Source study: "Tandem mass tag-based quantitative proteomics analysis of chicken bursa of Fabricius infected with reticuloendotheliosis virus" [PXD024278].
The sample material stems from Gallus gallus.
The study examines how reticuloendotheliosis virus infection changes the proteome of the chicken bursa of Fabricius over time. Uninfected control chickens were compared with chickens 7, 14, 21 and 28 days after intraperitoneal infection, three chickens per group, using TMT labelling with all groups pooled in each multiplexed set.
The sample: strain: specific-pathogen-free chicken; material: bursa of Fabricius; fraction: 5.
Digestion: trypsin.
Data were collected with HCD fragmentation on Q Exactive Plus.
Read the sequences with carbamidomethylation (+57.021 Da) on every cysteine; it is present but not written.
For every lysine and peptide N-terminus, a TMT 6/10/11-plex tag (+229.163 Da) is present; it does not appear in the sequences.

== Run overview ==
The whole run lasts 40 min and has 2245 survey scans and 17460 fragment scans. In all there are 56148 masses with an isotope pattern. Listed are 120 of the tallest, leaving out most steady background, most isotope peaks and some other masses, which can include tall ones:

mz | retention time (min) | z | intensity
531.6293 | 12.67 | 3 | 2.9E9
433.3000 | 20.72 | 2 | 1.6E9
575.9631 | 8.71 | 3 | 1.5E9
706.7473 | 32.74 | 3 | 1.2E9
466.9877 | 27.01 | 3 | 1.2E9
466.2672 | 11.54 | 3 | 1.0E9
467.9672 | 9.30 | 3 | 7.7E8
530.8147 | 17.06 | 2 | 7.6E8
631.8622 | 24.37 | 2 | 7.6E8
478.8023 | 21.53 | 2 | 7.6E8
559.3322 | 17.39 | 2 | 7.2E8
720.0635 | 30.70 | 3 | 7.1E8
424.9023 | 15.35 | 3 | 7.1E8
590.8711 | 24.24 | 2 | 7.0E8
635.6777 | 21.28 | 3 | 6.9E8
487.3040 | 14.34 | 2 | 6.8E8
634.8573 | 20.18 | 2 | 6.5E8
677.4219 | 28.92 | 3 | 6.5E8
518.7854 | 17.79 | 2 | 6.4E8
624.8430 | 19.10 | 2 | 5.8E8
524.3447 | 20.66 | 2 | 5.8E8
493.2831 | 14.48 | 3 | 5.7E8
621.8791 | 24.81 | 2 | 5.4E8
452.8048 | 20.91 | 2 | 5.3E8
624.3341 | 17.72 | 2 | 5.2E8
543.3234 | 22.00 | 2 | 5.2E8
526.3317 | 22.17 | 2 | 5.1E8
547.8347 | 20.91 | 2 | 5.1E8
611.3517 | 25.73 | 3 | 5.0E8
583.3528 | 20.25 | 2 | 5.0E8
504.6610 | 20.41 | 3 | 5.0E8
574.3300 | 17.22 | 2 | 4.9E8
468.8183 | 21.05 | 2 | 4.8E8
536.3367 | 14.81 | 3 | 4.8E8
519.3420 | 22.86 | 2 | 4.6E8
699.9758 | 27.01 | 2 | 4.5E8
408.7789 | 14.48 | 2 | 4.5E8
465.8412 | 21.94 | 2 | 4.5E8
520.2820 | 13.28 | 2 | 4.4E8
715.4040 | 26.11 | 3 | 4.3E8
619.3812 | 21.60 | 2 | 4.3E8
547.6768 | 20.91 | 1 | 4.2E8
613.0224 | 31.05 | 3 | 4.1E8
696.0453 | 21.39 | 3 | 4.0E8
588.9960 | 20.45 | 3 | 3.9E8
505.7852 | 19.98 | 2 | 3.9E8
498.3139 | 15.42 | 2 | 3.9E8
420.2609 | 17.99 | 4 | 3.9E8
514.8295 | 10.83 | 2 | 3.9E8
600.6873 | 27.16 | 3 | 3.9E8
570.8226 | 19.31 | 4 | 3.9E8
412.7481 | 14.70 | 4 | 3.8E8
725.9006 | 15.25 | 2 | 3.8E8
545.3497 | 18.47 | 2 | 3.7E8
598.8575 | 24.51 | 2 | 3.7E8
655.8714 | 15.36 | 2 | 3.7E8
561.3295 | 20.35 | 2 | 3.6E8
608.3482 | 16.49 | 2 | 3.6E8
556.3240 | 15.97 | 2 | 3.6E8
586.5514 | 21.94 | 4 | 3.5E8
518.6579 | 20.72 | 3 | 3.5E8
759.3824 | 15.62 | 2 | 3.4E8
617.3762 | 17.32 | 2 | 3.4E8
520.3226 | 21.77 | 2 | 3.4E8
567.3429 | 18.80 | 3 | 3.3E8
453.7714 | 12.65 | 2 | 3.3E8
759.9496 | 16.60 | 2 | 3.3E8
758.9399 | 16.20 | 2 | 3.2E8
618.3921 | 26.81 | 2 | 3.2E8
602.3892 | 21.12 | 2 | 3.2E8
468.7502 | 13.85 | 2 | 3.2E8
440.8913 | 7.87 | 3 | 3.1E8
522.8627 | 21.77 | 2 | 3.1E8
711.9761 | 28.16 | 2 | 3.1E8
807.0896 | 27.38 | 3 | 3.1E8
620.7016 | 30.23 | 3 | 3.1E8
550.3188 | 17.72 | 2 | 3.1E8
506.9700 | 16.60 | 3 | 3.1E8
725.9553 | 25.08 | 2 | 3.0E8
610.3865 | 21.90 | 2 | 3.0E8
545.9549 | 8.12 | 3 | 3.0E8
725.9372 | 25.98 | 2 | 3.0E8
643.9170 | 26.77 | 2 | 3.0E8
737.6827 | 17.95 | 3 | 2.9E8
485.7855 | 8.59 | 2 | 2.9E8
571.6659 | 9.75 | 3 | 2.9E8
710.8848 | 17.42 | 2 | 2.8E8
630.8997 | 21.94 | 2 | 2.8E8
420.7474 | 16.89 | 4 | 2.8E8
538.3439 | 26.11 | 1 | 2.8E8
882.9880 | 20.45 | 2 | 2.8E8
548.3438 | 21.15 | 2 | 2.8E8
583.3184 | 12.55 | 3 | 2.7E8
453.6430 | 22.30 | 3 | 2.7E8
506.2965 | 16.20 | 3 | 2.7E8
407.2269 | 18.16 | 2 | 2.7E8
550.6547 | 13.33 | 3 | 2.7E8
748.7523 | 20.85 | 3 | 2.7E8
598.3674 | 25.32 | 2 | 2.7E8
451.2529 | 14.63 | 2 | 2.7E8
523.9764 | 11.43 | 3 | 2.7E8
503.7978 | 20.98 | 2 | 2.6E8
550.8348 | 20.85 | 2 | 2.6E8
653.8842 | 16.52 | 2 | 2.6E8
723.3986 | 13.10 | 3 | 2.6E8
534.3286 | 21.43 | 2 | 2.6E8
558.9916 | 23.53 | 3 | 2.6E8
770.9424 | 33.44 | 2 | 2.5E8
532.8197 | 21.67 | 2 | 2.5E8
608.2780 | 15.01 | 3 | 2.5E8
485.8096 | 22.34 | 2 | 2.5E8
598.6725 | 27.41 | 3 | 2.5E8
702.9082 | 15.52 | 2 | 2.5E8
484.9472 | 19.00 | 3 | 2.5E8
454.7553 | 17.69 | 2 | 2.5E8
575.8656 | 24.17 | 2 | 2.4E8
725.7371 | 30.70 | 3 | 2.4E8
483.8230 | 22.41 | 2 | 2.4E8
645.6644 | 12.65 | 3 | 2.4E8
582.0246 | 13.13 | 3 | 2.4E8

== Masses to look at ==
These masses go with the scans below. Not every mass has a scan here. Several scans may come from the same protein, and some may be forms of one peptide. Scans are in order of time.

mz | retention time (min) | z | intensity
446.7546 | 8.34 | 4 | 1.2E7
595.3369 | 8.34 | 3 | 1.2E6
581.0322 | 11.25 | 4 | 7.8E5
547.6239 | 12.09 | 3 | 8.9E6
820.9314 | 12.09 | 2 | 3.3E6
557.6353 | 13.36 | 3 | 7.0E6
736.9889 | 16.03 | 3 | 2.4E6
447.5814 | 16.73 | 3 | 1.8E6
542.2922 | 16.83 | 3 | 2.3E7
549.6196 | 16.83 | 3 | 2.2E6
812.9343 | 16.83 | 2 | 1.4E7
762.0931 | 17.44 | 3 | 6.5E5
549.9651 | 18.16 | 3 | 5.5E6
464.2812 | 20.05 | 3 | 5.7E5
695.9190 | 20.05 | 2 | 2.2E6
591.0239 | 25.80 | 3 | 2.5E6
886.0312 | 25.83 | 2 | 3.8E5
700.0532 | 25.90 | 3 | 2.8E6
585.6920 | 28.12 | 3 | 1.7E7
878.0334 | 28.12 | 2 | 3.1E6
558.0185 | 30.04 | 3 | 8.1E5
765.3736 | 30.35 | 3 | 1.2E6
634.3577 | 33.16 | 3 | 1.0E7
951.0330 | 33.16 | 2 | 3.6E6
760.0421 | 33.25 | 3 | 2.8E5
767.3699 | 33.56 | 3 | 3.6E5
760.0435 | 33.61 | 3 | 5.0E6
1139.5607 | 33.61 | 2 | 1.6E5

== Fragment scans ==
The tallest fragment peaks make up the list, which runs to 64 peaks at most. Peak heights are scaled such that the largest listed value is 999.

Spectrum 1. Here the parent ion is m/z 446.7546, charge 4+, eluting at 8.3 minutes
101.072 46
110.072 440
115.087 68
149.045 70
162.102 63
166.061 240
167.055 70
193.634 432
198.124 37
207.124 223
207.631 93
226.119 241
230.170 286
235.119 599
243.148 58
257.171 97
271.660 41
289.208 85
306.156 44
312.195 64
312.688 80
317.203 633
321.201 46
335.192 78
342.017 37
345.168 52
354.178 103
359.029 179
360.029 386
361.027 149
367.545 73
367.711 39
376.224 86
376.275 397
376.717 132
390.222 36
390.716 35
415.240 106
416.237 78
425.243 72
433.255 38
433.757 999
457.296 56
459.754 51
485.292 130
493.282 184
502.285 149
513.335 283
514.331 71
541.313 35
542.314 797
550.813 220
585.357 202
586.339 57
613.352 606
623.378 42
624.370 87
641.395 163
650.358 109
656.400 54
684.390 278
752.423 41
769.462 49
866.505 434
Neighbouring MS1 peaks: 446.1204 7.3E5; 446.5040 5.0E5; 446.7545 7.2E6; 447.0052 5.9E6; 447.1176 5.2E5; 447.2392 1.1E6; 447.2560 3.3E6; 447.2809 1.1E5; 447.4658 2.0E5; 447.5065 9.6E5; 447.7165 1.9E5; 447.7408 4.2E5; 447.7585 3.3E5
Interpreted peaks:
  376.28 y_1 +K
  513.34 y_2 +H
  257.17 y_2²⁺
  641.40 y_3 +Q
  321.20 y_3²⁺
  866.51 y_5 +PQ
  433.76 y_5²⁺
  502.29 y_6²⁺ +H
  335.19 y_6³⁺
  550.81 y_7²⁺ +P
  367.55 y_7³⁺
  650.36 y_10²⁺ +GAA
  317.20 b_1 +S
  485.29 b_3 +PA
  542.31 b_4 +G
  613.35 b_5 +A
  684.39 b_6 +A
  459.75 b_8²⁺ +PH
  624.37 y_3-NH3
  312.69 y_3-NH3²⁺
  752.42 y_4-NH3
  376.72 y_4-NH3²⁺
  425.24 y_5-NH3²⁺
  289.21 a_1
  457.30 a_3
  585.36 a_5
  198.12 PQ-CO internal
  207.12 PH-CO internal
  226.12 PQ internal
  235.12 PH internal
  306.16 APH internal
  354.18 PQQ internal
  101.07 Q immonium
  110.07 H immonium
  230.17 cleaved tag
Peptide candidates: {"SPAGAAPHPQQHK": 0.99}
From: M-phase specific PLK1 interacting protein (MPLKIP, A0A8V0YX85)

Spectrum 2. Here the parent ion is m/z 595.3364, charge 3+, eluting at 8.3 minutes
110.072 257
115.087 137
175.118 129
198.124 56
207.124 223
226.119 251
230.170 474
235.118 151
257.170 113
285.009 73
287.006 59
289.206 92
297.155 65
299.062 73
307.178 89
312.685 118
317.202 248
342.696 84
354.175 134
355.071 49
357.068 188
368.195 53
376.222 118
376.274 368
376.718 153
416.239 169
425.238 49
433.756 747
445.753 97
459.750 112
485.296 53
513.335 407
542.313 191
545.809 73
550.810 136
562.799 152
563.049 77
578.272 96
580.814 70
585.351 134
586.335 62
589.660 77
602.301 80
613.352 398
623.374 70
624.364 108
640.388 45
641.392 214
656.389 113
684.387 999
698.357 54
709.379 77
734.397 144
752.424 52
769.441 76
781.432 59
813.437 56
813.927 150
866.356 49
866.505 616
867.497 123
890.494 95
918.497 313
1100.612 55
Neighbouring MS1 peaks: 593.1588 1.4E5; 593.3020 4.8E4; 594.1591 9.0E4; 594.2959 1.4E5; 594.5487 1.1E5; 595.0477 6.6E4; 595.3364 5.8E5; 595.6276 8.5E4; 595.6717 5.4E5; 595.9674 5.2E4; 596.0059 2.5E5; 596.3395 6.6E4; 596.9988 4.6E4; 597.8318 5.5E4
The same neutral mass as scan 1, at another charge and at about the same time. Recurring here: scan 1's b_8²⁺, y_1, y_2, y_2²⁺, y_3, y_5, y_5²⁺ and y_7²⁺.
Interpreted peaks:
  376.27 y_1 +K
  513.34 y_2 +H
  257.17 y_2²⁺
  641.39 y_3 +Q
  769.44 y_4 +Q
  866.51 y_5 +P
  433.76 y_5²⁺
  1100.61 y_7 +PH
  550.81 y_7²⁺
  586.34 y_8²⁺ +A
  734.40 y_12²⁺
  317.20 b_1 +S
  485.30 b_3 +PA
  542.31 b_4 +G
  613.35 b_5 +A
  684.39 b_6 +A
  781.43 b_7 +P
  918.50 b_8 +H
  459.75 b_8²⁺
  624.36 y_3-NH3
  312.69 y_3-NH3²⁺
  752.42 y_4-NH3
  376.72 y_4-NH3²⁺
  425.24 y_5-NH3²⁺
  289.21 a_1
  585.35 a_5
  656.39 a_6
  589.66 p-NH3³⁺
  198.12 PQ-CO internal
  207.12 PH-CO internal
  226.12 PQ internal
  235.12 PH internal
  297.16 PAGA internal
  354.18 PQQ internal
  110.07 H immonium
  230.17 cleaved tag
Peptide candidates: {"SPAGAAPHPQQHK": 0.99}
From: M-phase specific PLK1 interacting protein (MPLKIP, A0A8V0YX85)

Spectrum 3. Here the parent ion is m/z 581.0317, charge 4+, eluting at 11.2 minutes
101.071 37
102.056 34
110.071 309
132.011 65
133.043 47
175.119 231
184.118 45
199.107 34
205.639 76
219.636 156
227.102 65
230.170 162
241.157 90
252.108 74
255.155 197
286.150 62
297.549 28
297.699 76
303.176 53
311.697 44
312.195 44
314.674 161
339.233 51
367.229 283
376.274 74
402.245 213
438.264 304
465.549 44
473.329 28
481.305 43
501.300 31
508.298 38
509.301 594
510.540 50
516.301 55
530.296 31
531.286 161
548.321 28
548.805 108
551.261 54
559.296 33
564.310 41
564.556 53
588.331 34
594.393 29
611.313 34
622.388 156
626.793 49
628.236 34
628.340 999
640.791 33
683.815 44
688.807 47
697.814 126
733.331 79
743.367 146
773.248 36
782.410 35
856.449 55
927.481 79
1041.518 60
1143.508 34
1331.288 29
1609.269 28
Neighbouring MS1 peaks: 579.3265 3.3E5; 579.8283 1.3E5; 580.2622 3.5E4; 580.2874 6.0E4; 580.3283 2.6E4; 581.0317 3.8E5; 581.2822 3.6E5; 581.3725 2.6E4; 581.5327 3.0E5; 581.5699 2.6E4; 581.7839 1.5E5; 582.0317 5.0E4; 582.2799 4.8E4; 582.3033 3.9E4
Interpreted peaks:
  175.12 y_1 +R
  303.18 y_2 +Q
  402.25 y_3 +V
  531.29 y_4 +E
  628.34 y_5 +P
  314.67 y_5²⁺
  743.37 y_6 +D
  856.45 y_7 +I
  927.48 y_8 +A
  367.23 b_1 +H
  184.12 b_1²⁺
  438.26 b_2 +A
  219.64 b_2²⁺
  509.30 b_3 +A
  255.16 b_3²⁺
  622.39 b_4 +I
  311.70 b_4²⁺
  782.41 b_5 +C
  640.79 b_9²⁺
  697.81 b_10²⁺ +N
  465.55 b_10³⁺
  733.33 b_11²⁺ +A
  286.15 y_2-NH3
  611.31 y_5-NH3
  688.81 b_10-H2O²⁺
  339.23 a_1
  481.31 a_3
  594.39 a_4
  199.11 PE-CO internal
  227.10 PE internal
  101.07 Q immonium
  102.06 E immonium
  110.07 H immonium
  133.04 C(cam) immonium
  230.17 cleaved tag
Peptide candidates: {"HAAICQGCH[Oxidation]NAIDPEVQR": 0.65}
From: Testin (TES, Q90YH9), if the peptide is right

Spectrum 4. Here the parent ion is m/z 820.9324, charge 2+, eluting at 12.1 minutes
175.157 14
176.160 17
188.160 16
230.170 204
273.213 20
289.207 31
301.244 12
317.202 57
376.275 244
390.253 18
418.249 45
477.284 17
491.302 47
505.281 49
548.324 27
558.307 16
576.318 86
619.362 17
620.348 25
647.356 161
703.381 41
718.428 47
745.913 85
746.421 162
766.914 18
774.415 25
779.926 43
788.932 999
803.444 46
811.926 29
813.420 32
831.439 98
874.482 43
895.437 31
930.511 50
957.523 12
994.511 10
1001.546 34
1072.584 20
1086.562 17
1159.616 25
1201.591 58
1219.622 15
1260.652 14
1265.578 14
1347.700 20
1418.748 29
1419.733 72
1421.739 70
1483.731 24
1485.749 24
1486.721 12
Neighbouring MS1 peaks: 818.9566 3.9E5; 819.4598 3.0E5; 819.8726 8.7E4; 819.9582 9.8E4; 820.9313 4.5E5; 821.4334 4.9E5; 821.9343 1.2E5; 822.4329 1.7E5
Interpreted peaks:
  376.28 y_1 +K
  491.30 y_2 +D
  620.35 y_3 +E
  895.44 y_6 +GAM[Oxidation]
  994.51 y_7 +V
  317.20 b_1 +S
  418.25 b_2 +T
  505.28 b_3 +S
  576.32 b_4 +A
  647.36 b_5 +A
  746.42 b_6 +V
  803.44 b_7 +G
  874.48 b_8 +A
  1265.58 b_11 +M[Oxidation]ED
  703.38 y_4-CH4SO
  774.42 y_5-CH4SO
  831.44 y_6-CH4SO
  930.51 y_7-CH4SO
  1001.55 y_8-CH4SO
  1072.58 y_9-CH4SO
  1159.62 y_10-CH4SO
  558.31 b_4-H2O
  957.52 b_9-CH4SO
  1086.56 b_10-CH4SO
  1201.59 b_11-CH4SO
  289.21 a_1
  390.25 a_2
  477.28 a_3
  548.32 a_4
  619.36 a_5
  718.43 a_6
  788.93 p-CH4SO²⁺
  811.93 p-H2O²⁺
  230.17 cleaved tag
Peptide candidates: {"STSAAVGAM[Oxidation]EDK": 0.99}
From: Testin (TES, Q90YH9)

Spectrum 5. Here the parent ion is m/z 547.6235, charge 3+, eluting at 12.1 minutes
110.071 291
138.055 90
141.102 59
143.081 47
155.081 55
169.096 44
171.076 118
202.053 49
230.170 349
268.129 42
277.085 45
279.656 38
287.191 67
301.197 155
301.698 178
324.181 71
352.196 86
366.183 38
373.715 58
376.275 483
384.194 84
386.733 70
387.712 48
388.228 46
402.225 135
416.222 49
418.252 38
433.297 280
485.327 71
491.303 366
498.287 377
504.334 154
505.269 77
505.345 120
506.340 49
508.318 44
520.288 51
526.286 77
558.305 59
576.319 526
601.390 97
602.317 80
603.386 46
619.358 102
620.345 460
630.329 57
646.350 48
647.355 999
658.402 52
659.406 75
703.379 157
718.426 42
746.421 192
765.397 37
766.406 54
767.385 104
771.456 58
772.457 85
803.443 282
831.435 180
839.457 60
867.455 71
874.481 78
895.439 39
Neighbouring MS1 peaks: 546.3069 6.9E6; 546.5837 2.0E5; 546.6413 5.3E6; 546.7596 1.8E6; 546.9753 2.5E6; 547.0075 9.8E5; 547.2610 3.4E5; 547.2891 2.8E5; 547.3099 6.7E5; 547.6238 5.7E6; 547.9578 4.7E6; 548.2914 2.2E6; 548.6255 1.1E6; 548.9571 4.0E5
Same neutral mass as scan 4, at another charge and at about the same time. Shared peaks include that scan's b_5, b_6, b_7, b_8, y_1, y_2, y_3 and y_6.
Interpreted peaks:
  376.28 y_1 +K
  491.30 y_2 +D
  620.35 y_3 +E
  767.39 y_4 +M[Oxidation]
  384.19 y_4²⁺
  895.44 y_6 +GA
  418.25 b_2 +ST
  576.32 b_4 +SA
  647.36 b_5 +A
  746.42 b_6 +V
  803.44 b_7 +G
  874.48 b_8 +A
  703.38 y_4-CH4SO
  352.20 y_4-CH4SO²⁺
  831.44 y_6-CH4SO
  558.31 b_4-H2O
  619.36 a_5
  718.43 a_6
  143.08 AA internal
  277.09 M[Oxidation]E internal
  230.17 cleaved tag
Peptide candidates: {"STSAAVGAM[Oxidation]EDK": 0.99}
From: Testin (TES, Q90YH9)

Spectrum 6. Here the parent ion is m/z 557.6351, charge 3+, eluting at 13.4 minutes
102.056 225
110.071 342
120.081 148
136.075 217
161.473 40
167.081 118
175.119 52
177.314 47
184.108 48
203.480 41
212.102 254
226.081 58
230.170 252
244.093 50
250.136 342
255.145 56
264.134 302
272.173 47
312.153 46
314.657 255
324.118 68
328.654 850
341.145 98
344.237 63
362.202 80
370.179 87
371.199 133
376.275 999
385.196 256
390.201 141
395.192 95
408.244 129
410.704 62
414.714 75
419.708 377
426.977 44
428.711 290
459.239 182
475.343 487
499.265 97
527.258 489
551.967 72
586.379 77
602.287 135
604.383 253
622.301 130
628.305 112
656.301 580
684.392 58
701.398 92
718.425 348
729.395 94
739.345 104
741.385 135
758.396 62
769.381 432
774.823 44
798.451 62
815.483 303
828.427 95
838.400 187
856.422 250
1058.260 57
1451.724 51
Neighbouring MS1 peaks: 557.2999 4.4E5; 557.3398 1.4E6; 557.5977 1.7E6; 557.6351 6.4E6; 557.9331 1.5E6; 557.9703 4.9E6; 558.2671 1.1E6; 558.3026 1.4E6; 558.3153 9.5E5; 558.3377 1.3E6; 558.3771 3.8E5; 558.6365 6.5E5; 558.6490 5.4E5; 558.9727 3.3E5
Interpreted peaks:
  376.28 y_1 +K
  475.34 y_2 +V
  604.38 y_3 +E
  718.43 y_4 +N
  815.48 y_5 +P
  408.24 y_5²⁺
  390.20 b_1 +C
  527.26 b_2 +H
  264.13 b_2²⁺
  656.30 b_3 +E
  328.65 b_3²⁺
  769.38 b_4 +L
  385.20 b_4²⁺
  856.42 b_5 +S
  428.71 b_5²⁺
  586.38 y_3-H2O
  701.40 y_4-NH3
  798.45 y_5-NH3
  838.40 b_5-H2O
  419.71 b_5-H2O²⁺
  362.20 a_1
  499.27 a_2
  628.31 a_3
  741.39 a_4
  828.43 a_5
  184.11 PN-CO internal
  212.10 PN internal
  226.08 NE-H2O internal
  244.09 NE internal
  341.15 PNE internal
  102.06 E immonium
  110.07 H immonium
  230.17 cleaved tag
Peptide candidates: {"CHELSPNEVK": 0.99}
From: Testin (TES, Q90YH9)
Looks chimeric with: GGDYFYHSENPR (3+), giving y_1 175.12, y_2 272.17, b_3 459.24, y_5 602.29, b_4 622.30, y_6 739.35

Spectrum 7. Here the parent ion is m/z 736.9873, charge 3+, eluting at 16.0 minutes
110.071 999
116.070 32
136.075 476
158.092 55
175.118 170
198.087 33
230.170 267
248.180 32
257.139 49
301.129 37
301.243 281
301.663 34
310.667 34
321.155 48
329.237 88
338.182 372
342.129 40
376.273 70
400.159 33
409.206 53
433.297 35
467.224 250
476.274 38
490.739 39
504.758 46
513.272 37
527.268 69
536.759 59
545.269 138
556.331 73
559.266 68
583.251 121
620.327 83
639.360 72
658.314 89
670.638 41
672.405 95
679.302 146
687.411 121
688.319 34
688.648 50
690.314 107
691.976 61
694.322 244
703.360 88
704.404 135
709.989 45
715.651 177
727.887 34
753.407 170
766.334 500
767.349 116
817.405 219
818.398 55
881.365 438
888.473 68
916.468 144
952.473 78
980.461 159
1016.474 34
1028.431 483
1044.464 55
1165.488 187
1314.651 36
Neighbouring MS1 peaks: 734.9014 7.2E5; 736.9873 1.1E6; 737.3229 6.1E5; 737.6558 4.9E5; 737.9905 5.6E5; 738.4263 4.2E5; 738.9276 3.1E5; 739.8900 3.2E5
Interpreted peaks:
  175.12 y_1 +R
  338.18 y_2 +Y
  467.22 y_3 +E
  679.30 y_5 +PD
  766.33 y_6 +S
  881.37 y_7 +D
  1028.43 y_8 +F
  1165.49 y_9 +H
  583.25 y_9²⁺
  329.24 b_1 +V
  476.27 b_2 +M[Oxidation]
  620.33 b_4 +SG
  1044.46 b_7 +M[Oxidation]NY
  158.09 y_1-NH3
  321.16 y_2-NH3
  556.33 b_4-CH4SO
  703.36 b_5-CH4SO
  817.41 b_6-CH4SO
  980.46 b_7-CH4SO
  301.24 a_1
  1016.47 a_7
  715.65 p-CH4SO³⁺
  301.13 YH internal
  342.13 PDE internal
  400.16 HFD internal
  110.07 H immonium
  136.08 Y immonium
  230.17 cleaved tag
Peptide candidates: {"VM[Oxidation]SGM[Oxidation]NYHFDSPDEYR": 0.99}
From: Major prion protein homolog (PRNP, P27177)

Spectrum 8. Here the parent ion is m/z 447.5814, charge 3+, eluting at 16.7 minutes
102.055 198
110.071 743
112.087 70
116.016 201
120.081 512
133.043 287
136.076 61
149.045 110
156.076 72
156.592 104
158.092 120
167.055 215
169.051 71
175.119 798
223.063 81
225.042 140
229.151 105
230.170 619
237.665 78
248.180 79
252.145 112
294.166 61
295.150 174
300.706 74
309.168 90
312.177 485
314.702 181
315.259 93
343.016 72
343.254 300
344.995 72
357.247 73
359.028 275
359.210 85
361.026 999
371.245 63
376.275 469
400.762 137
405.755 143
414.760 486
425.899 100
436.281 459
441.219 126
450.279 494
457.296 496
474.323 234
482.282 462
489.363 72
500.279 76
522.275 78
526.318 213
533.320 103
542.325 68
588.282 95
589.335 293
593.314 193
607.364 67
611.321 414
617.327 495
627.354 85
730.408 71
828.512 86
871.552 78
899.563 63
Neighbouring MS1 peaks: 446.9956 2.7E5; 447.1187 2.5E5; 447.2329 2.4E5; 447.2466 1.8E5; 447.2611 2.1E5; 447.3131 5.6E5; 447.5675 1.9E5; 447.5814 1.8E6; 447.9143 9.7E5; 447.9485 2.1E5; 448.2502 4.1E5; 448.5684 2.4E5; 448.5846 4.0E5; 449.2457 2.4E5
Interpreted peaks:
  175.12 y_1 +R
  312.18 y_2 +H
  156.59 y_2²⁺
  482.28 y_4 +GI
  611.32 y_5 +E
  343.25 b_1 +I
  457.30 b_2 +N
  617.33 b_3 +C
  730.41 b_4 +L
  158.09 y_1-NH3
  294.17 y_2-H2O
  295.15 y_2-NH3
  593.31 y_5-H2O
  315.26 a_1
  589.34 a_3
  102.06 E immonium
  110.07 H immonium
  112.09 R-NH3 immonium
  133.04 C(cam) immonium
  230.17 cleaved tag
Peptide candidates: {"INCLEGIHR": 0.99}
From: UBX domain-containing protein 6 (UBXN6, A0A8V1AAH8)

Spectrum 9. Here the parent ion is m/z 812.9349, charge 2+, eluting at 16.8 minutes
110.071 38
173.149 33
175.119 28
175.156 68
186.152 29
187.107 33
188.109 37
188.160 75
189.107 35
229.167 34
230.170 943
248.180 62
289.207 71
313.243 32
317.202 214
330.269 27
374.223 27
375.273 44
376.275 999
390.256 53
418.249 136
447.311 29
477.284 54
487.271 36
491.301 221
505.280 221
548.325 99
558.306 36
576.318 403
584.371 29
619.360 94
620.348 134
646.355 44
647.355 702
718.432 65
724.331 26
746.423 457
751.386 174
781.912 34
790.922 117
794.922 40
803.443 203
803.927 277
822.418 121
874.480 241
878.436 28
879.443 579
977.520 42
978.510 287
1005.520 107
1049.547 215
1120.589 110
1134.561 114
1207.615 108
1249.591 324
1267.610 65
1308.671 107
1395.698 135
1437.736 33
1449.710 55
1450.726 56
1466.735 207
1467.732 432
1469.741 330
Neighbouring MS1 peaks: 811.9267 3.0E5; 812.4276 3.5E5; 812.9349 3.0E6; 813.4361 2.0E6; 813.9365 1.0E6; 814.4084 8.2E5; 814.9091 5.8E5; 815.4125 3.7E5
Relative to scan 5, this peptide measures about 15.99 Da lighter. The peaks in common include scan 5's b_4, b_5, b_6, b_7, b_8, y_1, y_2 and y_3. Shifted by that mass: that scan's y_4 to 751.39, y_6 to 879.44.
Interpreted peaks:
  376.28 y_1 +K
  491.30 y_2 +D
  620.35 y_3 +E
  751.39 y_4 +M
  822.42 y_5 +A
  879.44 y_6 +G
  978.51 y_7 +V
  1049.55 y_8 +A
  1120.59 y_9 +A
  1207.62 y_10 +S
  1308.67 y_11 +T
  317.20 b_1 +S
  418.25 b_2 +T
  505.28 b_3 +S
  576.32 b_4 +A
  647.36 b_5 +A
  746.42 b_6 +V
  803.44 b_7 +G
  874.48 b_8 +A
  1005.52 b_9 +M
  1134.56 b_10 +E
  1249.59 b_11 +D
  487.27 b_3-H2O
  558.31 b_4-H2O
  289.21 a_1
  390.26 a_2
  477.28 a_3
  548.33 a_4
  619.36 a_5
  718.43 a_6
  977.52 a_9
  803.93 p-H2O²⁺
  230.17 cleaved tag
Peptide candidates: {"STSAAVGAMEDK": 0.99}
From: Testin (TES, Q90YH9)

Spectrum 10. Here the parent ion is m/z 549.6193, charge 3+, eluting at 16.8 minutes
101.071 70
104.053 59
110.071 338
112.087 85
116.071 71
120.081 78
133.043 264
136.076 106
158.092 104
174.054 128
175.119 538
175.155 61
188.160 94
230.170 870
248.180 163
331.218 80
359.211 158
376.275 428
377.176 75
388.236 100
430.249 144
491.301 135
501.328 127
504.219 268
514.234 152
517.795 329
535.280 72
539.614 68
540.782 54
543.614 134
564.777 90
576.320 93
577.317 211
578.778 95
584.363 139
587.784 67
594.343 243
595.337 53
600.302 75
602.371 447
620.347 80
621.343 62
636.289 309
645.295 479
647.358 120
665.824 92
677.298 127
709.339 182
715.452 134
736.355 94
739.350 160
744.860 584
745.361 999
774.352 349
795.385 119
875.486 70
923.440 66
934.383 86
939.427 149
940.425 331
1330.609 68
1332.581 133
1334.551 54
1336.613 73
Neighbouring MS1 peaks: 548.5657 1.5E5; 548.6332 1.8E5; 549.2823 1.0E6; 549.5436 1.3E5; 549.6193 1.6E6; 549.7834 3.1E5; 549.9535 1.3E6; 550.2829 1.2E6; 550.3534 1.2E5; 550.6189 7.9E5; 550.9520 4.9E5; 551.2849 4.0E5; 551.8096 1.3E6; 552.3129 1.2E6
Interpreted peaks:
  376.28 y_1 +K
  491.30 y_2 +D
  665.82 y_11²⁺
  576.32 b_4
  647.36 b_5 +A
  543.61 p-H2O³⁺
  104.05 M immonium
  230.17 cleaved tag
Peptide candidates: {"STSAAVGAMEDK + a sodium ion in place of a proton (+21.982 Da) (site open)": 0.40}
From: Testin (TES, Q90YH9), if the peptide is right

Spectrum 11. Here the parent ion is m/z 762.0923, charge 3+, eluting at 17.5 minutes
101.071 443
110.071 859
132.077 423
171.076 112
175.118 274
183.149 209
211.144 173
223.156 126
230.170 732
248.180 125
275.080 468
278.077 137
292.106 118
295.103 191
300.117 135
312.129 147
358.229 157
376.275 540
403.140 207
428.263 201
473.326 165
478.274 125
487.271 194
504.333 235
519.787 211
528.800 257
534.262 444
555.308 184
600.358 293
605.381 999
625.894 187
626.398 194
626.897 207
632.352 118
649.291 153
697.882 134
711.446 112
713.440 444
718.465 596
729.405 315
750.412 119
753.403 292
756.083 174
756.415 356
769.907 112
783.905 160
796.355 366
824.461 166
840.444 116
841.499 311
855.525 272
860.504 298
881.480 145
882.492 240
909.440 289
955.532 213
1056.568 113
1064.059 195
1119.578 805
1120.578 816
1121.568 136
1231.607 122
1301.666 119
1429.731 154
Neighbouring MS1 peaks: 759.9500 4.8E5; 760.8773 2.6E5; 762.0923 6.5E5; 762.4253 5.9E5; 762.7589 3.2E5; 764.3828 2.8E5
Interpreted peaks:
  376.28 y_1 +K
  504.33 y_2 +Q
  605.38 y_3 +T
  718.47 y_4 +L
  855.53 y_5 +H
  428.26 y_5²⁺
  358.23 b_1 +Q
  487.27 b_2 +E
  600.36 b_3 +L
  713.44 b_4 +L
  841.50 b_5 +Q
  955.53 b_6 +N
  1301.67 b_10
  1429.73 b_11 +Q
  783.91 b_12²⁺ +H
  840.44 b_13²⁺ +L
  824.46 b_5-NH3
  756.08 p-H2O³⁺
  756.42 p-NH3³⁺
  101.07 Q immonium
  110.07 H immonium
  230.17 cleaved tag
Peptide candidates: {"QELLQNTASSQHLTQK": 0.99}
From: Nuclear receptor coactivator 6 (NCOA6, A0A8V0ZRM6)

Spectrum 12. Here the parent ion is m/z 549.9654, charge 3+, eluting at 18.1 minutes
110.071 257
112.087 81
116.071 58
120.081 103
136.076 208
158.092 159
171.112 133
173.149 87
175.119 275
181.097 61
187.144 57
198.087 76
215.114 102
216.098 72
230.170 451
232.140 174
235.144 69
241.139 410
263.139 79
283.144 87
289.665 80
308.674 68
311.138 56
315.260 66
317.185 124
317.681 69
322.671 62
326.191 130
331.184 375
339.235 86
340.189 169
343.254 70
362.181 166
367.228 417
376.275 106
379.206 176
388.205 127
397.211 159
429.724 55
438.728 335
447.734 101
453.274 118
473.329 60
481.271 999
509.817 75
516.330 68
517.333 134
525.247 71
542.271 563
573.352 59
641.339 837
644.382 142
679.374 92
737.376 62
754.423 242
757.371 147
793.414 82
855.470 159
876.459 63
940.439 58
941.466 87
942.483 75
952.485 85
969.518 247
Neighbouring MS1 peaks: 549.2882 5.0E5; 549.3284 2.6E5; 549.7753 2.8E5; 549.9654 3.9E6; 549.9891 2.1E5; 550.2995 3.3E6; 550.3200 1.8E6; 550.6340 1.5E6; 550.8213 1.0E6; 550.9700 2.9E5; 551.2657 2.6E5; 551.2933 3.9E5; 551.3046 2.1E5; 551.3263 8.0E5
Interpreted peaks:
  175.12 y_1 +R
  232.14 y_2 +G
  379.21 y_3 +F
  542.27 y_4 +Y
  641.34 y_5 +V
  754.42 y_6 +I
  855.47 y_7 +T
  969.52 y_8 +N
  367.23 b_1 +H
  481.27 b_2 +N
  241.14 b_2²⁺
  289.67 b_3²⁺ +P
  679.37 b_4 +T
  340.19 b_4²⁺
  793.41 b_5 +N
  397.21 b_5²⁺
  447.73 b_6²⁺ +T
  158.09 y_1-NH3
  215.11 y_2-NH3
  362.18 y_3-NH3
  525.25 y_4-NH3
  952.49 y_8-NH3
  331.18 b_4-H2O²⁺
  388.21 b_5-H2O²⁺
  876.46 b_6-H2O
  438.73 b_6-H2O²⁺
  339.24 a_1
  453.27 a_2
  198.09 TN-H2O internal
  216.10 TN internal
  235.14 VY-CO internal
  263.14 VY internal
  283.14 YF-CO internal
  311.14 YF internal
  110.07 H immonium
  112.09 R-NH3 immonium
  120.08 F immonium
  136.08 Y immonium
  230.17 cleaved tag
Peptide candidates: {"HNPTNTIVYFGR": 0.99}
From: Ovalbumin-related protein X (SERPINB14C, P01013)

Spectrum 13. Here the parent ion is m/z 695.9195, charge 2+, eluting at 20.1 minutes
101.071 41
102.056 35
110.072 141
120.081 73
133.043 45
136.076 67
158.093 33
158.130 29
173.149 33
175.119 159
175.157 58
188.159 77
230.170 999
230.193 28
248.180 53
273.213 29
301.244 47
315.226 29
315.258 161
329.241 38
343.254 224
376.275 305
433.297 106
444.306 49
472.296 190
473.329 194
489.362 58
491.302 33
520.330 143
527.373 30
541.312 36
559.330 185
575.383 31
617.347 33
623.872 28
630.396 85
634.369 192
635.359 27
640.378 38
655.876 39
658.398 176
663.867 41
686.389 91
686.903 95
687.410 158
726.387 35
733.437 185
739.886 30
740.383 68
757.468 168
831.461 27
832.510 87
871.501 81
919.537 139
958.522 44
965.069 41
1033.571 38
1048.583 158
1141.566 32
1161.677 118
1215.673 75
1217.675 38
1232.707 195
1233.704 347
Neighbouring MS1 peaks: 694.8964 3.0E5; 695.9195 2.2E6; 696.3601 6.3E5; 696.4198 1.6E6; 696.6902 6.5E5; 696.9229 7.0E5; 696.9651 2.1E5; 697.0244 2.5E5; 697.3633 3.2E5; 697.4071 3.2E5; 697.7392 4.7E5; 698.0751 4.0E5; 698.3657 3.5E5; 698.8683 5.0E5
Interpreted peaks:
  376.28 y_1 +K
  433.30 y_2 +G
  520.33 y_3 +S
  634.37 y_4 +N
  733.44 y_5 +V
  832.51 y_6 +V
  919.54 y_7 +S
  1048.58 y_8 +E
  343.25 b_1 +L
  472.30 b_2 +E
  559.33 b_3 +S
  658.40 b_4 +V
  757.47 b_5 +V
  871.50 b_6 +N
  617.35 y_4-NH3
  541.31 b_3-H2O
  640.38 b_4-H2O
  315.26 a_1
  444.31 a_2
  687.41 p-NH3²⁺
  102.06 E immonium
  230.17 cleaved tag
Peptide candidates: {"LESVVNSGK": 0.99}
From: Nuclear receptor coactivator 6 (NCOA6, A0A8V0ZRM6)

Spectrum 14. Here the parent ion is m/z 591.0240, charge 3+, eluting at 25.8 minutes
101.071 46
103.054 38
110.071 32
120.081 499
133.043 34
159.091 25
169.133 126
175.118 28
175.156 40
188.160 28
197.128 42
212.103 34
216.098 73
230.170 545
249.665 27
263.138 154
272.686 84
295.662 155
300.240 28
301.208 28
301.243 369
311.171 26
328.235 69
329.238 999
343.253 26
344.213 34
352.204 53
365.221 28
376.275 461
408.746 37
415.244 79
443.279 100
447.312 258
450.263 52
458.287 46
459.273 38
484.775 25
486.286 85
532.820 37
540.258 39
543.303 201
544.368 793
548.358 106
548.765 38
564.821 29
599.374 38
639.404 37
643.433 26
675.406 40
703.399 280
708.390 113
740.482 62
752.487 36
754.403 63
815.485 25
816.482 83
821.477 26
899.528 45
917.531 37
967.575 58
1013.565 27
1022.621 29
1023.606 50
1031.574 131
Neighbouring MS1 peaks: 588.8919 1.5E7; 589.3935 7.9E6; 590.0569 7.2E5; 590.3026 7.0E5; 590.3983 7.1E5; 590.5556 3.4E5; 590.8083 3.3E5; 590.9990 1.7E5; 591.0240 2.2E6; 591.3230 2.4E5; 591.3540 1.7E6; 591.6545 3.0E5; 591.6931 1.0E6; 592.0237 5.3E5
Interpreted peaks:
  376.28 y_1 +K
  447.31 y_2 +A
  544.37 y_3 +P
  272.69 y_3²⁺
  643.43 y_4 +V
  740.48 y_5 +P
  344.21 b_1 +N
  443.28 b_2 +V
  703.40 b_4 +M[Oxidation]I
  816.48 b_5 +L
  917.53 b_6 +T
  1031.57 b_7 +N
  639.40 b_4-CH4SO
  752.49 b_5-CH4SO
  899.53 b_6-H2O
  967.58 b_7-CH4SO
  1013.57 b_7-H2O
  675.41 a_4
  311.17 NPV internal
  365.22 PVPA internal
  230.17 cleaved tag
Peptide candidates: {"NVM[Oxidation]ILTNPVPAK": 0.99}
From: Testin (TES, Q90YH9)

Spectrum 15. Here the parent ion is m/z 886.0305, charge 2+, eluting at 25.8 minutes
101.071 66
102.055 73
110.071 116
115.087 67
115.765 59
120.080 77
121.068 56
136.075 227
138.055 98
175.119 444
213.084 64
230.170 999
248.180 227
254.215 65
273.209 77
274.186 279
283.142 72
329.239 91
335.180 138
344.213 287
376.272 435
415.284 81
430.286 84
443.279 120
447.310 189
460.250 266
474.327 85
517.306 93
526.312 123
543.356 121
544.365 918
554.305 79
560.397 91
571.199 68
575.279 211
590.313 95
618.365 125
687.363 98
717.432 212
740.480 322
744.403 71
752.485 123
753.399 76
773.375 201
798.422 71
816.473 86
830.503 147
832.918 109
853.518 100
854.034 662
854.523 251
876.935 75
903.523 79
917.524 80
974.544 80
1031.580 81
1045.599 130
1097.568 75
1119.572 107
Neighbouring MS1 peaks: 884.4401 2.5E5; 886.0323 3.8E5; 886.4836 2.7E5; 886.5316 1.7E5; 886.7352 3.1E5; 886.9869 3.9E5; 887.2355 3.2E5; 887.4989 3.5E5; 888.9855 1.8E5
Same neutral mass as scan 14, in a different charge state and at about the same time. Recurring here: scan 14's b_2, b_5, b_6, b_7, y_1, y_2, y_3 and y_5.
Interpreted peaks:
  376.27 y_1 +K
  447.31 y_2 +A
  544.37 y_3 +P
  740.48 y_5 +PV
  854.52 y_6 +N
  344.21 b_1 +N
  443.28 b_2 +V
  590.31 b_3 +M[Oxidation]
  816.47 b_5 +IL
  917.52 b_6 +T
  1031.58 b_7 +N
  430.29 y_2-NH3
  526.31 y_8-NH3²⁺
  752.49 b_5-CH4SO
  415.28 a_2
  230.17 cleaved tag
Peptide candidates: {"NVM[Oxidation]ILTNPVPAK": 0.99}
From: Testin (TES, Q90YH9)

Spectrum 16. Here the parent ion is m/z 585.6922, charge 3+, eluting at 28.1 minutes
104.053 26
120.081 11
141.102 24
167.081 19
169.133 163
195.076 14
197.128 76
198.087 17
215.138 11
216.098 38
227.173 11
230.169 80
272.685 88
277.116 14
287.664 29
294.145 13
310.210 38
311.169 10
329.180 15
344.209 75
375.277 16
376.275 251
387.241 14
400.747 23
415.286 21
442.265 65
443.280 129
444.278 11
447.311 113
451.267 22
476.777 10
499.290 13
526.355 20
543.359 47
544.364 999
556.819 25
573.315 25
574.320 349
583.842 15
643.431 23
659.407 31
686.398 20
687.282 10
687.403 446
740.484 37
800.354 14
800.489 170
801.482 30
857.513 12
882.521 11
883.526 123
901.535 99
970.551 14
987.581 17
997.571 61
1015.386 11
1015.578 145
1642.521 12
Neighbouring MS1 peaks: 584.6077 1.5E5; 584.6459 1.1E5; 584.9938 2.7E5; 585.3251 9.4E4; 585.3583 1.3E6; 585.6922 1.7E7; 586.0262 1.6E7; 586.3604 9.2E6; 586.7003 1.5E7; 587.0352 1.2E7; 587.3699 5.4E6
Against scan 15, this peptide measures about 15.99 Da lighter. Recurring here: that scan's b_1, b_2, y_1, y_2, y_3 and y_5. Shifted by that mass: that scan's b_3 to 574.32, b_5 to 800.49, b_6 to 901.54, b_7 to 1015.58.
Interpreted peaks:
  376.28 y_1 +K
  447.31 y_2 +A
  544.36 y_3 +P
  272.69 y_3²⁺
  643.43 y_4 +V
  740.48 y_5 +P
  344.21 b_1 +N
  443.28 b_2 +V
  574.32 b_3 +M
  687.40 b_4 +I
  800.49 b_5 +L
  901.54 b_6 +T
  1015.58 b_7 +N
  526.36 y_3-H2O
  883.53 b_6-H2O
  997.57 b_7-H2O
  415.29 a_2
  659.41 a_4
  987.58 a_7
  169.13 PV-CO internal
  197.13 PV internal
  198.09 TN-H2O internal
  215.14 LT internal
  216.10 TN internal
  227.17 IL internal
  311.17 NPV internal
  329.18 LTN internal
  442.27 ILTN internal
  104.05 M immonium
  230.17 cleaved tag
Peptide candidates: {"NVMILTNPVPAK": 0.99}
From: Testin (TES, Q90YH9)

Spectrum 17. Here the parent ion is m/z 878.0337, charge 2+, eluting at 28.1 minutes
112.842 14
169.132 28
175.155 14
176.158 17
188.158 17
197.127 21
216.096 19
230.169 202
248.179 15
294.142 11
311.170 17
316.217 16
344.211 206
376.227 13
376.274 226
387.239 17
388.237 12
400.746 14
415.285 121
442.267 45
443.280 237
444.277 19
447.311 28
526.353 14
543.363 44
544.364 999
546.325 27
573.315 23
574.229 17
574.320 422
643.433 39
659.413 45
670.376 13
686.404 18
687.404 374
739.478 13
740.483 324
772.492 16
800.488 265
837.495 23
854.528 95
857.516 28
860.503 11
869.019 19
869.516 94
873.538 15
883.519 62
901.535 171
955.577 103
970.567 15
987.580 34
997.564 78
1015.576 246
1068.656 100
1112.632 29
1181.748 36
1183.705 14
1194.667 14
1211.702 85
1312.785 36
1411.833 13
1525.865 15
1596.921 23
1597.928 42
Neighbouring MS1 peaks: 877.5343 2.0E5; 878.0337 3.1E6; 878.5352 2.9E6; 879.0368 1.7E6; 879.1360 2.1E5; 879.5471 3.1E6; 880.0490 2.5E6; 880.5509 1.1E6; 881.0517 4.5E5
The same neutral mass as scan 16, in a different charge state and at about the same time. The peaks in common include scan 16's b_5, b_6, b_7, y_1, y_2, y_3, y_4 and y_5.
Interpreted peaks:
  376.27 y_1 +K
  447.31 y_2 +A
  544.36 y_3 +P
  643.43 y_4 +V
  740.48 y_5 +P
  854.53 y_6 +N
  955.58 y_7 +T
  1068.66 y_8 +L
  1181.75 y_9 +I
  1312.79 y_10 +M
  344.21 b_1 +N
  443.28 b_2 +V
  574.32 b_3 +M
  687.40 b_4 +I
  800.49 b_5 +L
  901.54 b_6 +T
  1015.58 b_7 +N
  1112.63 b_8 +P
  1211.70 b_9 +V
  526.35 y_3-H2O
  837.50 y_6-NH3
  670.38 b_4-NH3
  883.52 b_6-H2O
  997.56 b_7-H2O
  1194.67 b_9-NH3
  316.22 a_1
  415.29 a_2
  546.33 a_3
  659.41 a_4
  772.49 a_5
  873.54 a_6
  987.58 a_7
  1183.71 a_9
  869.02 p-H2O²⁺
  869.52 p-NH3²⁺
  169.13 PV-CO internal
  197.13 PV internal
  216.10 TN internal
  311.17 NPV internal
  442.27 ILTN internal
  230.17 cleaved tag
Peptide candidates: {"NVMILTNPVPAK": 0.99}
From: Testin (TES, Q90YH9)

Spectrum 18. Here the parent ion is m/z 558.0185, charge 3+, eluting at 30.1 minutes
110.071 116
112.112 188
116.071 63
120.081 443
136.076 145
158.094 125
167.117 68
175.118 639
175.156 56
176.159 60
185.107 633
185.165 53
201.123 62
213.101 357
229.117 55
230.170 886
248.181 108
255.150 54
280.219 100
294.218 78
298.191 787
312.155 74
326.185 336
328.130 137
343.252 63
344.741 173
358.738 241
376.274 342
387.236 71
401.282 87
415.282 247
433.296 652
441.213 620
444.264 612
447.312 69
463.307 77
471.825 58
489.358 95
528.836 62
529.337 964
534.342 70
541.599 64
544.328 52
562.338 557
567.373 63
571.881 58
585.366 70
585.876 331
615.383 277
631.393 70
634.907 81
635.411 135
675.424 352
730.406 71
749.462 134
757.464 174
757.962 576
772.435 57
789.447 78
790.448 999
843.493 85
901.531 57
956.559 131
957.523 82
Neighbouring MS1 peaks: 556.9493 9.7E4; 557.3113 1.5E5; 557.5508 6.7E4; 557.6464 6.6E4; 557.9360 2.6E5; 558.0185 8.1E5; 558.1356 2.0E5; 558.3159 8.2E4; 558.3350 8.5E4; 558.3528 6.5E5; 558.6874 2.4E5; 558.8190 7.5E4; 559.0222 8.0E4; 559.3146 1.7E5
Interpreted peaks:
  175.12 y_1 +R
  615.38 y_5
  730.41 y_6 +D
  843.49 y_7 +I
  294.22 b_1²⁺ +K
  358.74 b_2²⁺ +E
  415.28 b_3²⁺ +I
  471.83 b_4²⁺ +I
  529.34 b_5²⁺ +D
  585.88 b_6²⁺ +L
  635.41 b_7²⁺ +V
  749.46 b_9²⁺ +LD
  158.09 y_1-NH3
  463.31 b_4-NH3²⁺
  230.17 cleaved tag
Peptide candidates: {"KEIIDLVLDR": 0.99}
From: Tubulin alpha-1A chain (TUBA1A, P02552)

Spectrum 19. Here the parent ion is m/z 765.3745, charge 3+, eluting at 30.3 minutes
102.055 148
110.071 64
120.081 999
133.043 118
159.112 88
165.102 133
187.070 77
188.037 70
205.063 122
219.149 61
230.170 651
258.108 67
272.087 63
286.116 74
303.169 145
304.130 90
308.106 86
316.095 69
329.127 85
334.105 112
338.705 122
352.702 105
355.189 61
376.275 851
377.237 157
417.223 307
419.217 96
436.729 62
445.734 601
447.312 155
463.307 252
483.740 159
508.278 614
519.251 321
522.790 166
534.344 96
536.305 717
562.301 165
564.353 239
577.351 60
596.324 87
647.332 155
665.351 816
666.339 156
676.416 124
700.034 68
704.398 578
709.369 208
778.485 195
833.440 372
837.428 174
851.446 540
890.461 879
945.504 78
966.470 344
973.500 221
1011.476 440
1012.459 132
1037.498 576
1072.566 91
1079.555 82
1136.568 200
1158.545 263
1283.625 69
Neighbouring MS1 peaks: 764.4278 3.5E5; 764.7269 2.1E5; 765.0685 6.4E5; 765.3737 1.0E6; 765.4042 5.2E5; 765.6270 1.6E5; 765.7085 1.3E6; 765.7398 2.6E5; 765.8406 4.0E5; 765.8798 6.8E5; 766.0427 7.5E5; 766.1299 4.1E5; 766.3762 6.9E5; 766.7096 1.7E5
Interpreted peaks:
  376.28 y_1 +K
  536.31 y_2 +C
  665.35 y_3 +E
  851.45 y_5 +SV
  1011.48 y_6 +C
  1158.55 y_7 +F
  377.24 b_1 +F
  508.28 b_2 +M
  704.40 b_4 +PV
  833.44 b_5 +E
  890.46 b_6 +G
  1037.50 b_7 +M[Oxidation]
  1136.57 b_8 +V
  1283.63 b_9 +F
  647.33 y_3-H2O
  417.22 y_5-H2O²⁺
  973.50 b_7-CH4SO
  1072.57 b_8-CH4SO
  187.07 EG internal
  205.06 GM[Oxidation] internal
  304.13 GM[Oxidation]V internal
  308.11 FC internal
  316.10 EGM[Oxidation]-H2O internal
  334.11 EGM[Oxidation] internal
  102.06 E immonium
  120.08 F immonium
  133.04 C(cam) immonium
  230.17 cleaved tag
Peptide candidates: {"FMPVEGM[Oxidation]VFCSVECK": 0.99}
From: Testin (TES, Q90YH9)

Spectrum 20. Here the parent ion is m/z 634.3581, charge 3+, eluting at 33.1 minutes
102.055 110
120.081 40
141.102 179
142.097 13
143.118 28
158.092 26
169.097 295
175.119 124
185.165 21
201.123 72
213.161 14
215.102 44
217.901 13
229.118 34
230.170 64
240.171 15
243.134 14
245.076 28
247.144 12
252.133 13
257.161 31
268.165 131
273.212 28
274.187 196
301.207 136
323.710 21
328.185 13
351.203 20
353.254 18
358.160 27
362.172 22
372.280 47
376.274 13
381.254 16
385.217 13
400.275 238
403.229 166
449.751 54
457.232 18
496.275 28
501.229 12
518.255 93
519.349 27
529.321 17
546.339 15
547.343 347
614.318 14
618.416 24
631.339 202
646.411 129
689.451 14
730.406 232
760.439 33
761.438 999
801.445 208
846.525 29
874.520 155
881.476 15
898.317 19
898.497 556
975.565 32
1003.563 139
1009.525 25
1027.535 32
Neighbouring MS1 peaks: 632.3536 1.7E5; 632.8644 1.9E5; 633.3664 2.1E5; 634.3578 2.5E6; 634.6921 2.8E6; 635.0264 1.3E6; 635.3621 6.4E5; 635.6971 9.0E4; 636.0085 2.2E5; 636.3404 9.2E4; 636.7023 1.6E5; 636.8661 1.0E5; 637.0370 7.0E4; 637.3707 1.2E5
Interpreted peaks:
  175.12 y_1 +R
  274.19 y_2 +V
  403.23 y_3 +E
  518.26 y_4 +D
  631.34 y_5 +I
  730.41 y_6 +V
  801.45 y_7 +A
  898.50 y_8 +P
  449.75 y_8²⁺
  1027.54 y_9 +E
  301.21 b_1 +A
  400.28 b_2 +V
  547.34 b_3 +F
  646.41 b_4 +V
  761.44 b_5 +D
  874.52 b_6 +L
  1003.56 b_7 +E
  158.09 y_1-NH3
  257.16 y_2-NH3
  385.22 y_3-H2O
  501.23 y_4-NH3
  614.32 y_5-NH3
  881.48 y_8-NH3
  1009.53 y_9-H2O
  273.21 a_1
  372.28 a_2
  519.35 a_3
  618.42 a_4
  846.53 a_6
  975.57 a_7
  141.10 PA-CO internal
  169.10 PA internal
  185.17 VI-CO internal
  201.12 DL-CO internal
  213.16 VI internal
  215.10 VD internal
  229.12 DL internal
  243.13 LE internal
  245.08 DE internal
  247.14 VF internal
  268.17 PAV internal
  328.19 VDL internal
  358.16 DLE internal
  362.17 FVD internal
  496.28 PAVID internal
  102.06 E immonium
  120.08 F immonium
  230.17 cleaved tag
Peptide candidates: {"AVFVDLEPAVIDEVR": 0.99}
From: a variant or close relative of Tubulin alpha-1A chain (TUBA1A, P02552)

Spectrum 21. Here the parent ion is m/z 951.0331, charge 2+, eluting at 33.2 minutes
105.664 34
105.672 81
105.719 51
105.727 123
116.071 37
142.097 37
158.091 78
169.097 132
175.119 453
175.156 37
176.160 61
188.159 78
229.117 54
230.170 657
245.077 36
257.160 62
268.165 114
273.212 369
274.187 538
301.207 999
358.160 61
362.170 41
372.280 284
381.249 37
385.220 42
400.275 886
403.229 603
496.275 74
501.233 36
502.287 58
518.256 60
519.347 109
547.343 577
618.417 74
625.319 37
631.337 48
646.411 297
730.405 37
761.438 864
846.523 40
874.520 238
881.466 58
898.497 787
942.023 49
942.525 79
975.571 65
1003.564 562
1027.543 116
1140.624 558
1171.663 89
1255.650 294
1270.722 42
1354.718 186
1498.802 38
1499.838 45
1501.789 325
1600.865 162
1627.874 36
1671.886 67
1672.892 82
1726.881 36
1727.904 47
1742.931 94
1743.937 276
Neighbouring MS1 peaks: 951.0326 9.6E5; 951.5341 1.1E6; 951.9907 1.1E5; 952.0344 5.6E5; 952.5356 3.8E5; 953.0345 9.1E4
The same neutral mass as scan 20, in a different charge state and at about the same time. The peaks in common include that scan's y_1, y_2, y_3, y_4, y_5, y_6, y_8 and y_9.
Interpreted peaks:
  175.12 y_1 +R
  274.19 y_2 +V
  403.23 y_3 +E
  518.26 y_4 +D
  631.34 y_5 +I
  730.41 y_6 +V
  898.50 y_8 +PA
  1027.54 y_9 +E
  1140.62 y_10 +L
  1255.65 y_11 +D
  1354.72 y_12 +V
  1501.79 y_13 +F
  1600.87 y_14 +V
  301.21 b_1 +A
  400.28 b_2 +V
  547.34 b_3 +F
  646.41 b_4 +V
  761.44 b_5 +D
  874.52 b_6 +L
  1003.56 b_7 +E
  1171.66 b_9 +PA
  1270.72 b_10 +V
  1627.87 b_13 +IDE
  158.09 y_1-NH3
  257.16 y_2-NH3
  385.22 y_3-H2O
  501.23 y_4-NH3
  881.47 y_8-NH3
  273.21 a_1
  372.28 a_2
  519.35 a_3
  618.42 a_4
  846.52 a_6
  975.57 a_7
  942.02 p-H2O²⁺
  942.53 p-NH3²⁺
  169.10 PA internal
  229.12 DL internal
  245.08 DE internal
  268.17 PAV internal
  358.16 DLE internal
  362.17 FVD internal
  381.25 PAVI internal
  496.28 PAVID internal
  625.32 PAVIDE internal
  230.17 cleaved tag
Peptide candidates: {"AVFVDLEPAVIDEVR": 0.99}
From: a variant or close relative of Tubulin alpha-1A chain (TUBA1A, P02552)

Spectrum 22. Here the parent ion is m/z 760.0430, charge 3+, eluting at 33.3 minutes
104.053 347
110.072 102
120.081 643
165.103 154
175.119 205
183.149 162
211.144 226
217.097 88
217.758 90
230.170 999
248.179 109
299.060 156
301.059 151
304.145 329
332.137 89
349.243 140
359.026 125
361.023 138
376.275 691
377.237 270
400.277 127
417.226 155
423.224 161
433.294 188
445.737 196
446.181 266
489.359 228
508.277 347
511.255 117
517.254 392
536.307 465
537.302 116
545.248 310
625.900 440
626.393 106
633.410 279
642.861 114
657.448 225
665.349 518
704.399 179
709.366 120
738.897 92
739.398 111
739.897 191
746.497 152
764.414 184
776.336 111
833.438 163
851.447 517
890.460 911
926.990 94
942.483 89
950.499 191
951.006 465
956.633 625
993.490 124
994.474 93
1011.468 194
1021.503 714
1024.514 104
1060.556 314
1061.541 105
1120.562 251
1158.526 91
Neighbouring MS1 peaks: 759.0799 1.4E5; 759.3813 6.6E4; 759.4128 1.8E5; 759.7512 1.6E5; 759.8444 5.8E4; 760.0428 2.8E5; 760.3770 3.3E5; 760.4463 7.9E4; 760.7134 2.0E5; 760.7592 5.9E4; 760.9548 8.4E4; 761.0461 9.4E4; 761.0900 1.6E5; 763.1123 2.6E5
Against scan 19, this peptide measures about 15.99 Da lighter. Recurring here: scan 19's b_4, b_5, b_6, y_1, y_2, y_3, y_5 and y_6. Moved by the same mass: that scan's b_7 to 1021.50, b_8 to 1120.56.
Interpreted peaks:
  376.28 y_1 +K
  536.31 y_2 +C
  665.35 y_3 +E
  764.41 y_4 +V
  851.45 y_5 +S
  1011.47 y_6 +C
  377.24 b_1 +F
  508.28 b_2 +M
  704.40 b_4 +PV
  833.44 b_5 +E
  890.46 b_6 +G
  1021.50 b_7 +M
  1120.56 b_8 +V
  417.23 y_5-H2O²⁺
  349.24 a_1
  104.05 M immonium
  120.08 F immonium
  230.17 cleaved tag
Peptide candidates: {"FMPVEGMVFCSVECK": 0.99}
From: Testin (TES, Q90YH9)

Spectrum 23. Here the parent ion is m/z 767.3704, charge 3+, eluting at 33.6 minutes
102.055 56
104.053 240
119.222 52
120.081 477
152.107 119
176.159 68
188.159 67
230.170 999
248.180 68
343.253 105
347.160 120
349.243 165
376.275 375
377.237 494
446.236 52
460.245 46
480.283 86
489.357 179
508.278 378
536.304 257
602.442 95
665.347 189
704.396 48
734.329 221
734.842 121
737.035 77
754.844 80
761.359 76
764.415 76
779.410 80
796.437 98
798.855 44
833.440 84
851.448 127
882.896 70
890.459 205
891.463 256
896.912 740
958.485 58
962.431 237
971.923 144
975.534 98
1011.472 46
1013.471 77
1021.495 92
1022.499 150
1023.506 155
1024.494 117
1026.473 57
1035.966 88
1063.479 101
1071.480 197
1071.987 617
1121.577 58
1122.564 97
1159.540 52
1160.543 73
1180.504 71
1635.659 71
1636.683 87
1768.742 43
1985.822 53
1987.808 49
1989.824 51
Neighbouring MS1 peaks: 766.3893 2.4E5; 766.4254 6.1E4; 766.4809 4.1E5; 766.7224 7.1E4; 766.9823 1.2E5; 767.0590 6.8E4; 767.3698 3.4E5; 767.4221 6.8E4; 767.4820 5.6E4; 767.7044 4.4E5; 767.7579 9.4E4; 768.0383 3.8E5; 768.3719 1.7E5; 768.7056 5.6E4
Interpreted peaks: -
Peptide candidates: no confident match

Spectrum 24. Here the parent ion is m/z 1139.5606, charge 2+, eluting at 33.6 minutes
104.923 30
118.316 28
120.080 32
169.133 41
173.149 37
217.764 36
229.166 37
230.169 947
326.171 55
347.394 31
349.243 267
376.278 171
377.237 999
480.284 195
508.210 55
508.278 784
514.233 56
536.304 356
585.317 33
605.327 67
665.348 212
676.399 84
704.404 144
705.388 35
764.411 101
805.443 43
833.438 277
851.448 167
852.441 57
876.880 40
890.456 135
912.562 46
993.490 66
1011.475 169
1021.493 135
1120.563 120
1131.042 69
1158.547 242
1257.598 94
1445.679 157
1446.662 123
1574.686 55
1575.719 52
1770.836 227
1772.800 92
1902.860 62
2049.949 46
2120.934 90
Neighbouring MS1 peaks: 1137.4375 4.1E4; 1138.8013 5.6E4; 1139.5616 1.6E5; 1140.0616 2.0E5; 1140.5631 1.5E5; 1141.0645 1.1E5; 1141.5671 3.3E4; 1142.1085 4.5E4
Same neutral mass as scan 22, at another charge and at about the same time. Recurring here: scan 22's b_7, b_8, y_1, y_2, y_3, y_4, y_5 and y_6.
Interpreted peaks:
  376.28 y_1 +K
  536.30 y_2 +C
  665.35 y_3 +E
  764.41 y_4 +V
  851.45 y_5 +S
  1011.48 y_6 +C
  1158.55 y_7 +F
  1257.60 y_8 +V
  1445.68 y_10 +GM
  1770.84 y_13 +PVE
  377.24 b_1 +F
  508.28 b_2 +M
  605.33 b_3 +P
  704.40 b_4 +V
  833.44 b_5 +E
  890.46 b_6 +G
  1021.49 b_7 +M
  1120.56 b_8 +V
  1902.86 b_14
  349.24 a_1
  480.28 a_2
  676.40 a_4
  805.44 a_5
  1131.04 p-NH3²⁺
  326.17 PVE internal
  514.23 PVEGM internal
  120.08 F immonium
  230.17 cleaved tag
Peptide candidates: {"FMPVEGMVFCSVECK": 0.99}
From: Testin (TES, Q90YH9)

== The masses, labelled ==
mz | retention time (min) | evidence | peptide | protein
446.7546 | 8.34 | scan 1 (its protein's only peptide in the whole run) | SPAGAAPHPQQHK | MPLKIP (rests on one peptide)
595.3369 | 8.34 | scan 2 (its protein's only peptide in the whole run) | SPAGAAPHPQQHK | MPLKIP (rests on one peptide)
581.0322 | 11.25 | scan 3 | HAAICQGCH[Oxidation]NAIDPEVQR (uncertain) | TES, if the peptide is right
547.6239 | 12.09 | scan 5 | STSAAVGAM[Oxidation]EDK | TES
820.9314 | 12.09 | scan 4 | STSAAVGAM[Oxidation]EDK | TES
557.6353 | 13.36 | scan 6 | CHELSPNEVK | TES
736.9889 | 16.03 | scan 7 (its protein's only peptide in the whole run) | VM[Oxidation]SGM[Oxidation]NYHFDSPDEYR | PRNP (rests on one peptide)
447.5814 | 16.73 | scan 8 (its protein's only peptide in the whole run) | INCLEGIHR | UBXN6 (rests on one peptide)
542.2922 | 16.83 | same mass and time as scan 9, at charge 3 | STSAAVGAMEDK | TES
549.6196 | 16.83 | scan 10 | STSAAVGAMEDK + a sodium ion in place of a proton (+21.982 Da) (site open) (only a guess) | TES, if the peptide is right
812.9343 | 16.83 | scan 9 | STSAAVGAMEDK | TES
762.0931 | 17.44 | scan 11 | QELLQNTASSQHLTQK | NCOA6
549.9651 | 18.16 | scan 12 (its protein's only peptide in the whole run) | HNPTNTIVYFGR | SERPINB14C (rests on one peptide)
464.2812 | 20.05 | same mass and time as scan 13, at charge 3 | LESVVNSGK | NCOA6
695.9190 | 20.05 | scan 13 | LESVVNSGK | NCOA6
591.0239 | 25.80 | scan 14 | NVM[Oxidation]ILTNPVPAK | TES
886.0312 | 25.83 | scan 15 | NVM[Oxidation]ILTNPVPAK | TES
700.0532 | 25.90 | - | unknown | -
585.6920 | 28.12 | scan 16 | NVMILTNPVPAK | TES
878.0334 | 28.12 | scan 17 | NVMILTNPVPAK | TES
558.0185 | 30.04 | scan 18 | KEIIDLVLDR | TUBA1A
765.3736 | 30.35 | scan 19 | FMPVEGM[Oxidation]VFCSVECK | TES
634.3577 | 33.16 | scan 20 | AVFVDLEPAVIDEVR | a variant or close relative of TUBA1A
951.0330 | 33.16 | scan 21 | AVFVDLEPAVIDEVR | a variant or close relative of TUBA1A
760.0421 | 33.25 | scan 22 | FMPVEGMVFCSVECK | TES
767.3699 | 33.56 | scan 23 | unknown | -
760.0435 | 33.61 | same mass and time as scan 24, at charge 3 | FMPVEGMVFCSVECK | TES
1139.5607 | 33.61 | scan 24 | FMPVEGMVFCSVECK | TES

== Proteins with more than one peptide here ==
- Scans 4, 5, 6, 9, 14, 15, 16, 17, 19, 22 and 24: 4 peptides of Testin (TES, Q90YH9). These scans cover residues 90-101, 164-173, 214-225 and 403-417 of its 422 residues. Scans 3 and 10 may belong here too.
- Scans 11 and 13: 2 peptides of Nuclear receptor coactivator 6 (NCOA6, A0A8V0ZRM6). These scans cover residues 1288-1296 and 1948-1963 of its 2053 residues.
- Scans 18, 20 and 21: 2 peptides of Tubulin alpha-1A chain (TUBA1A, P02552) or of its close relatives.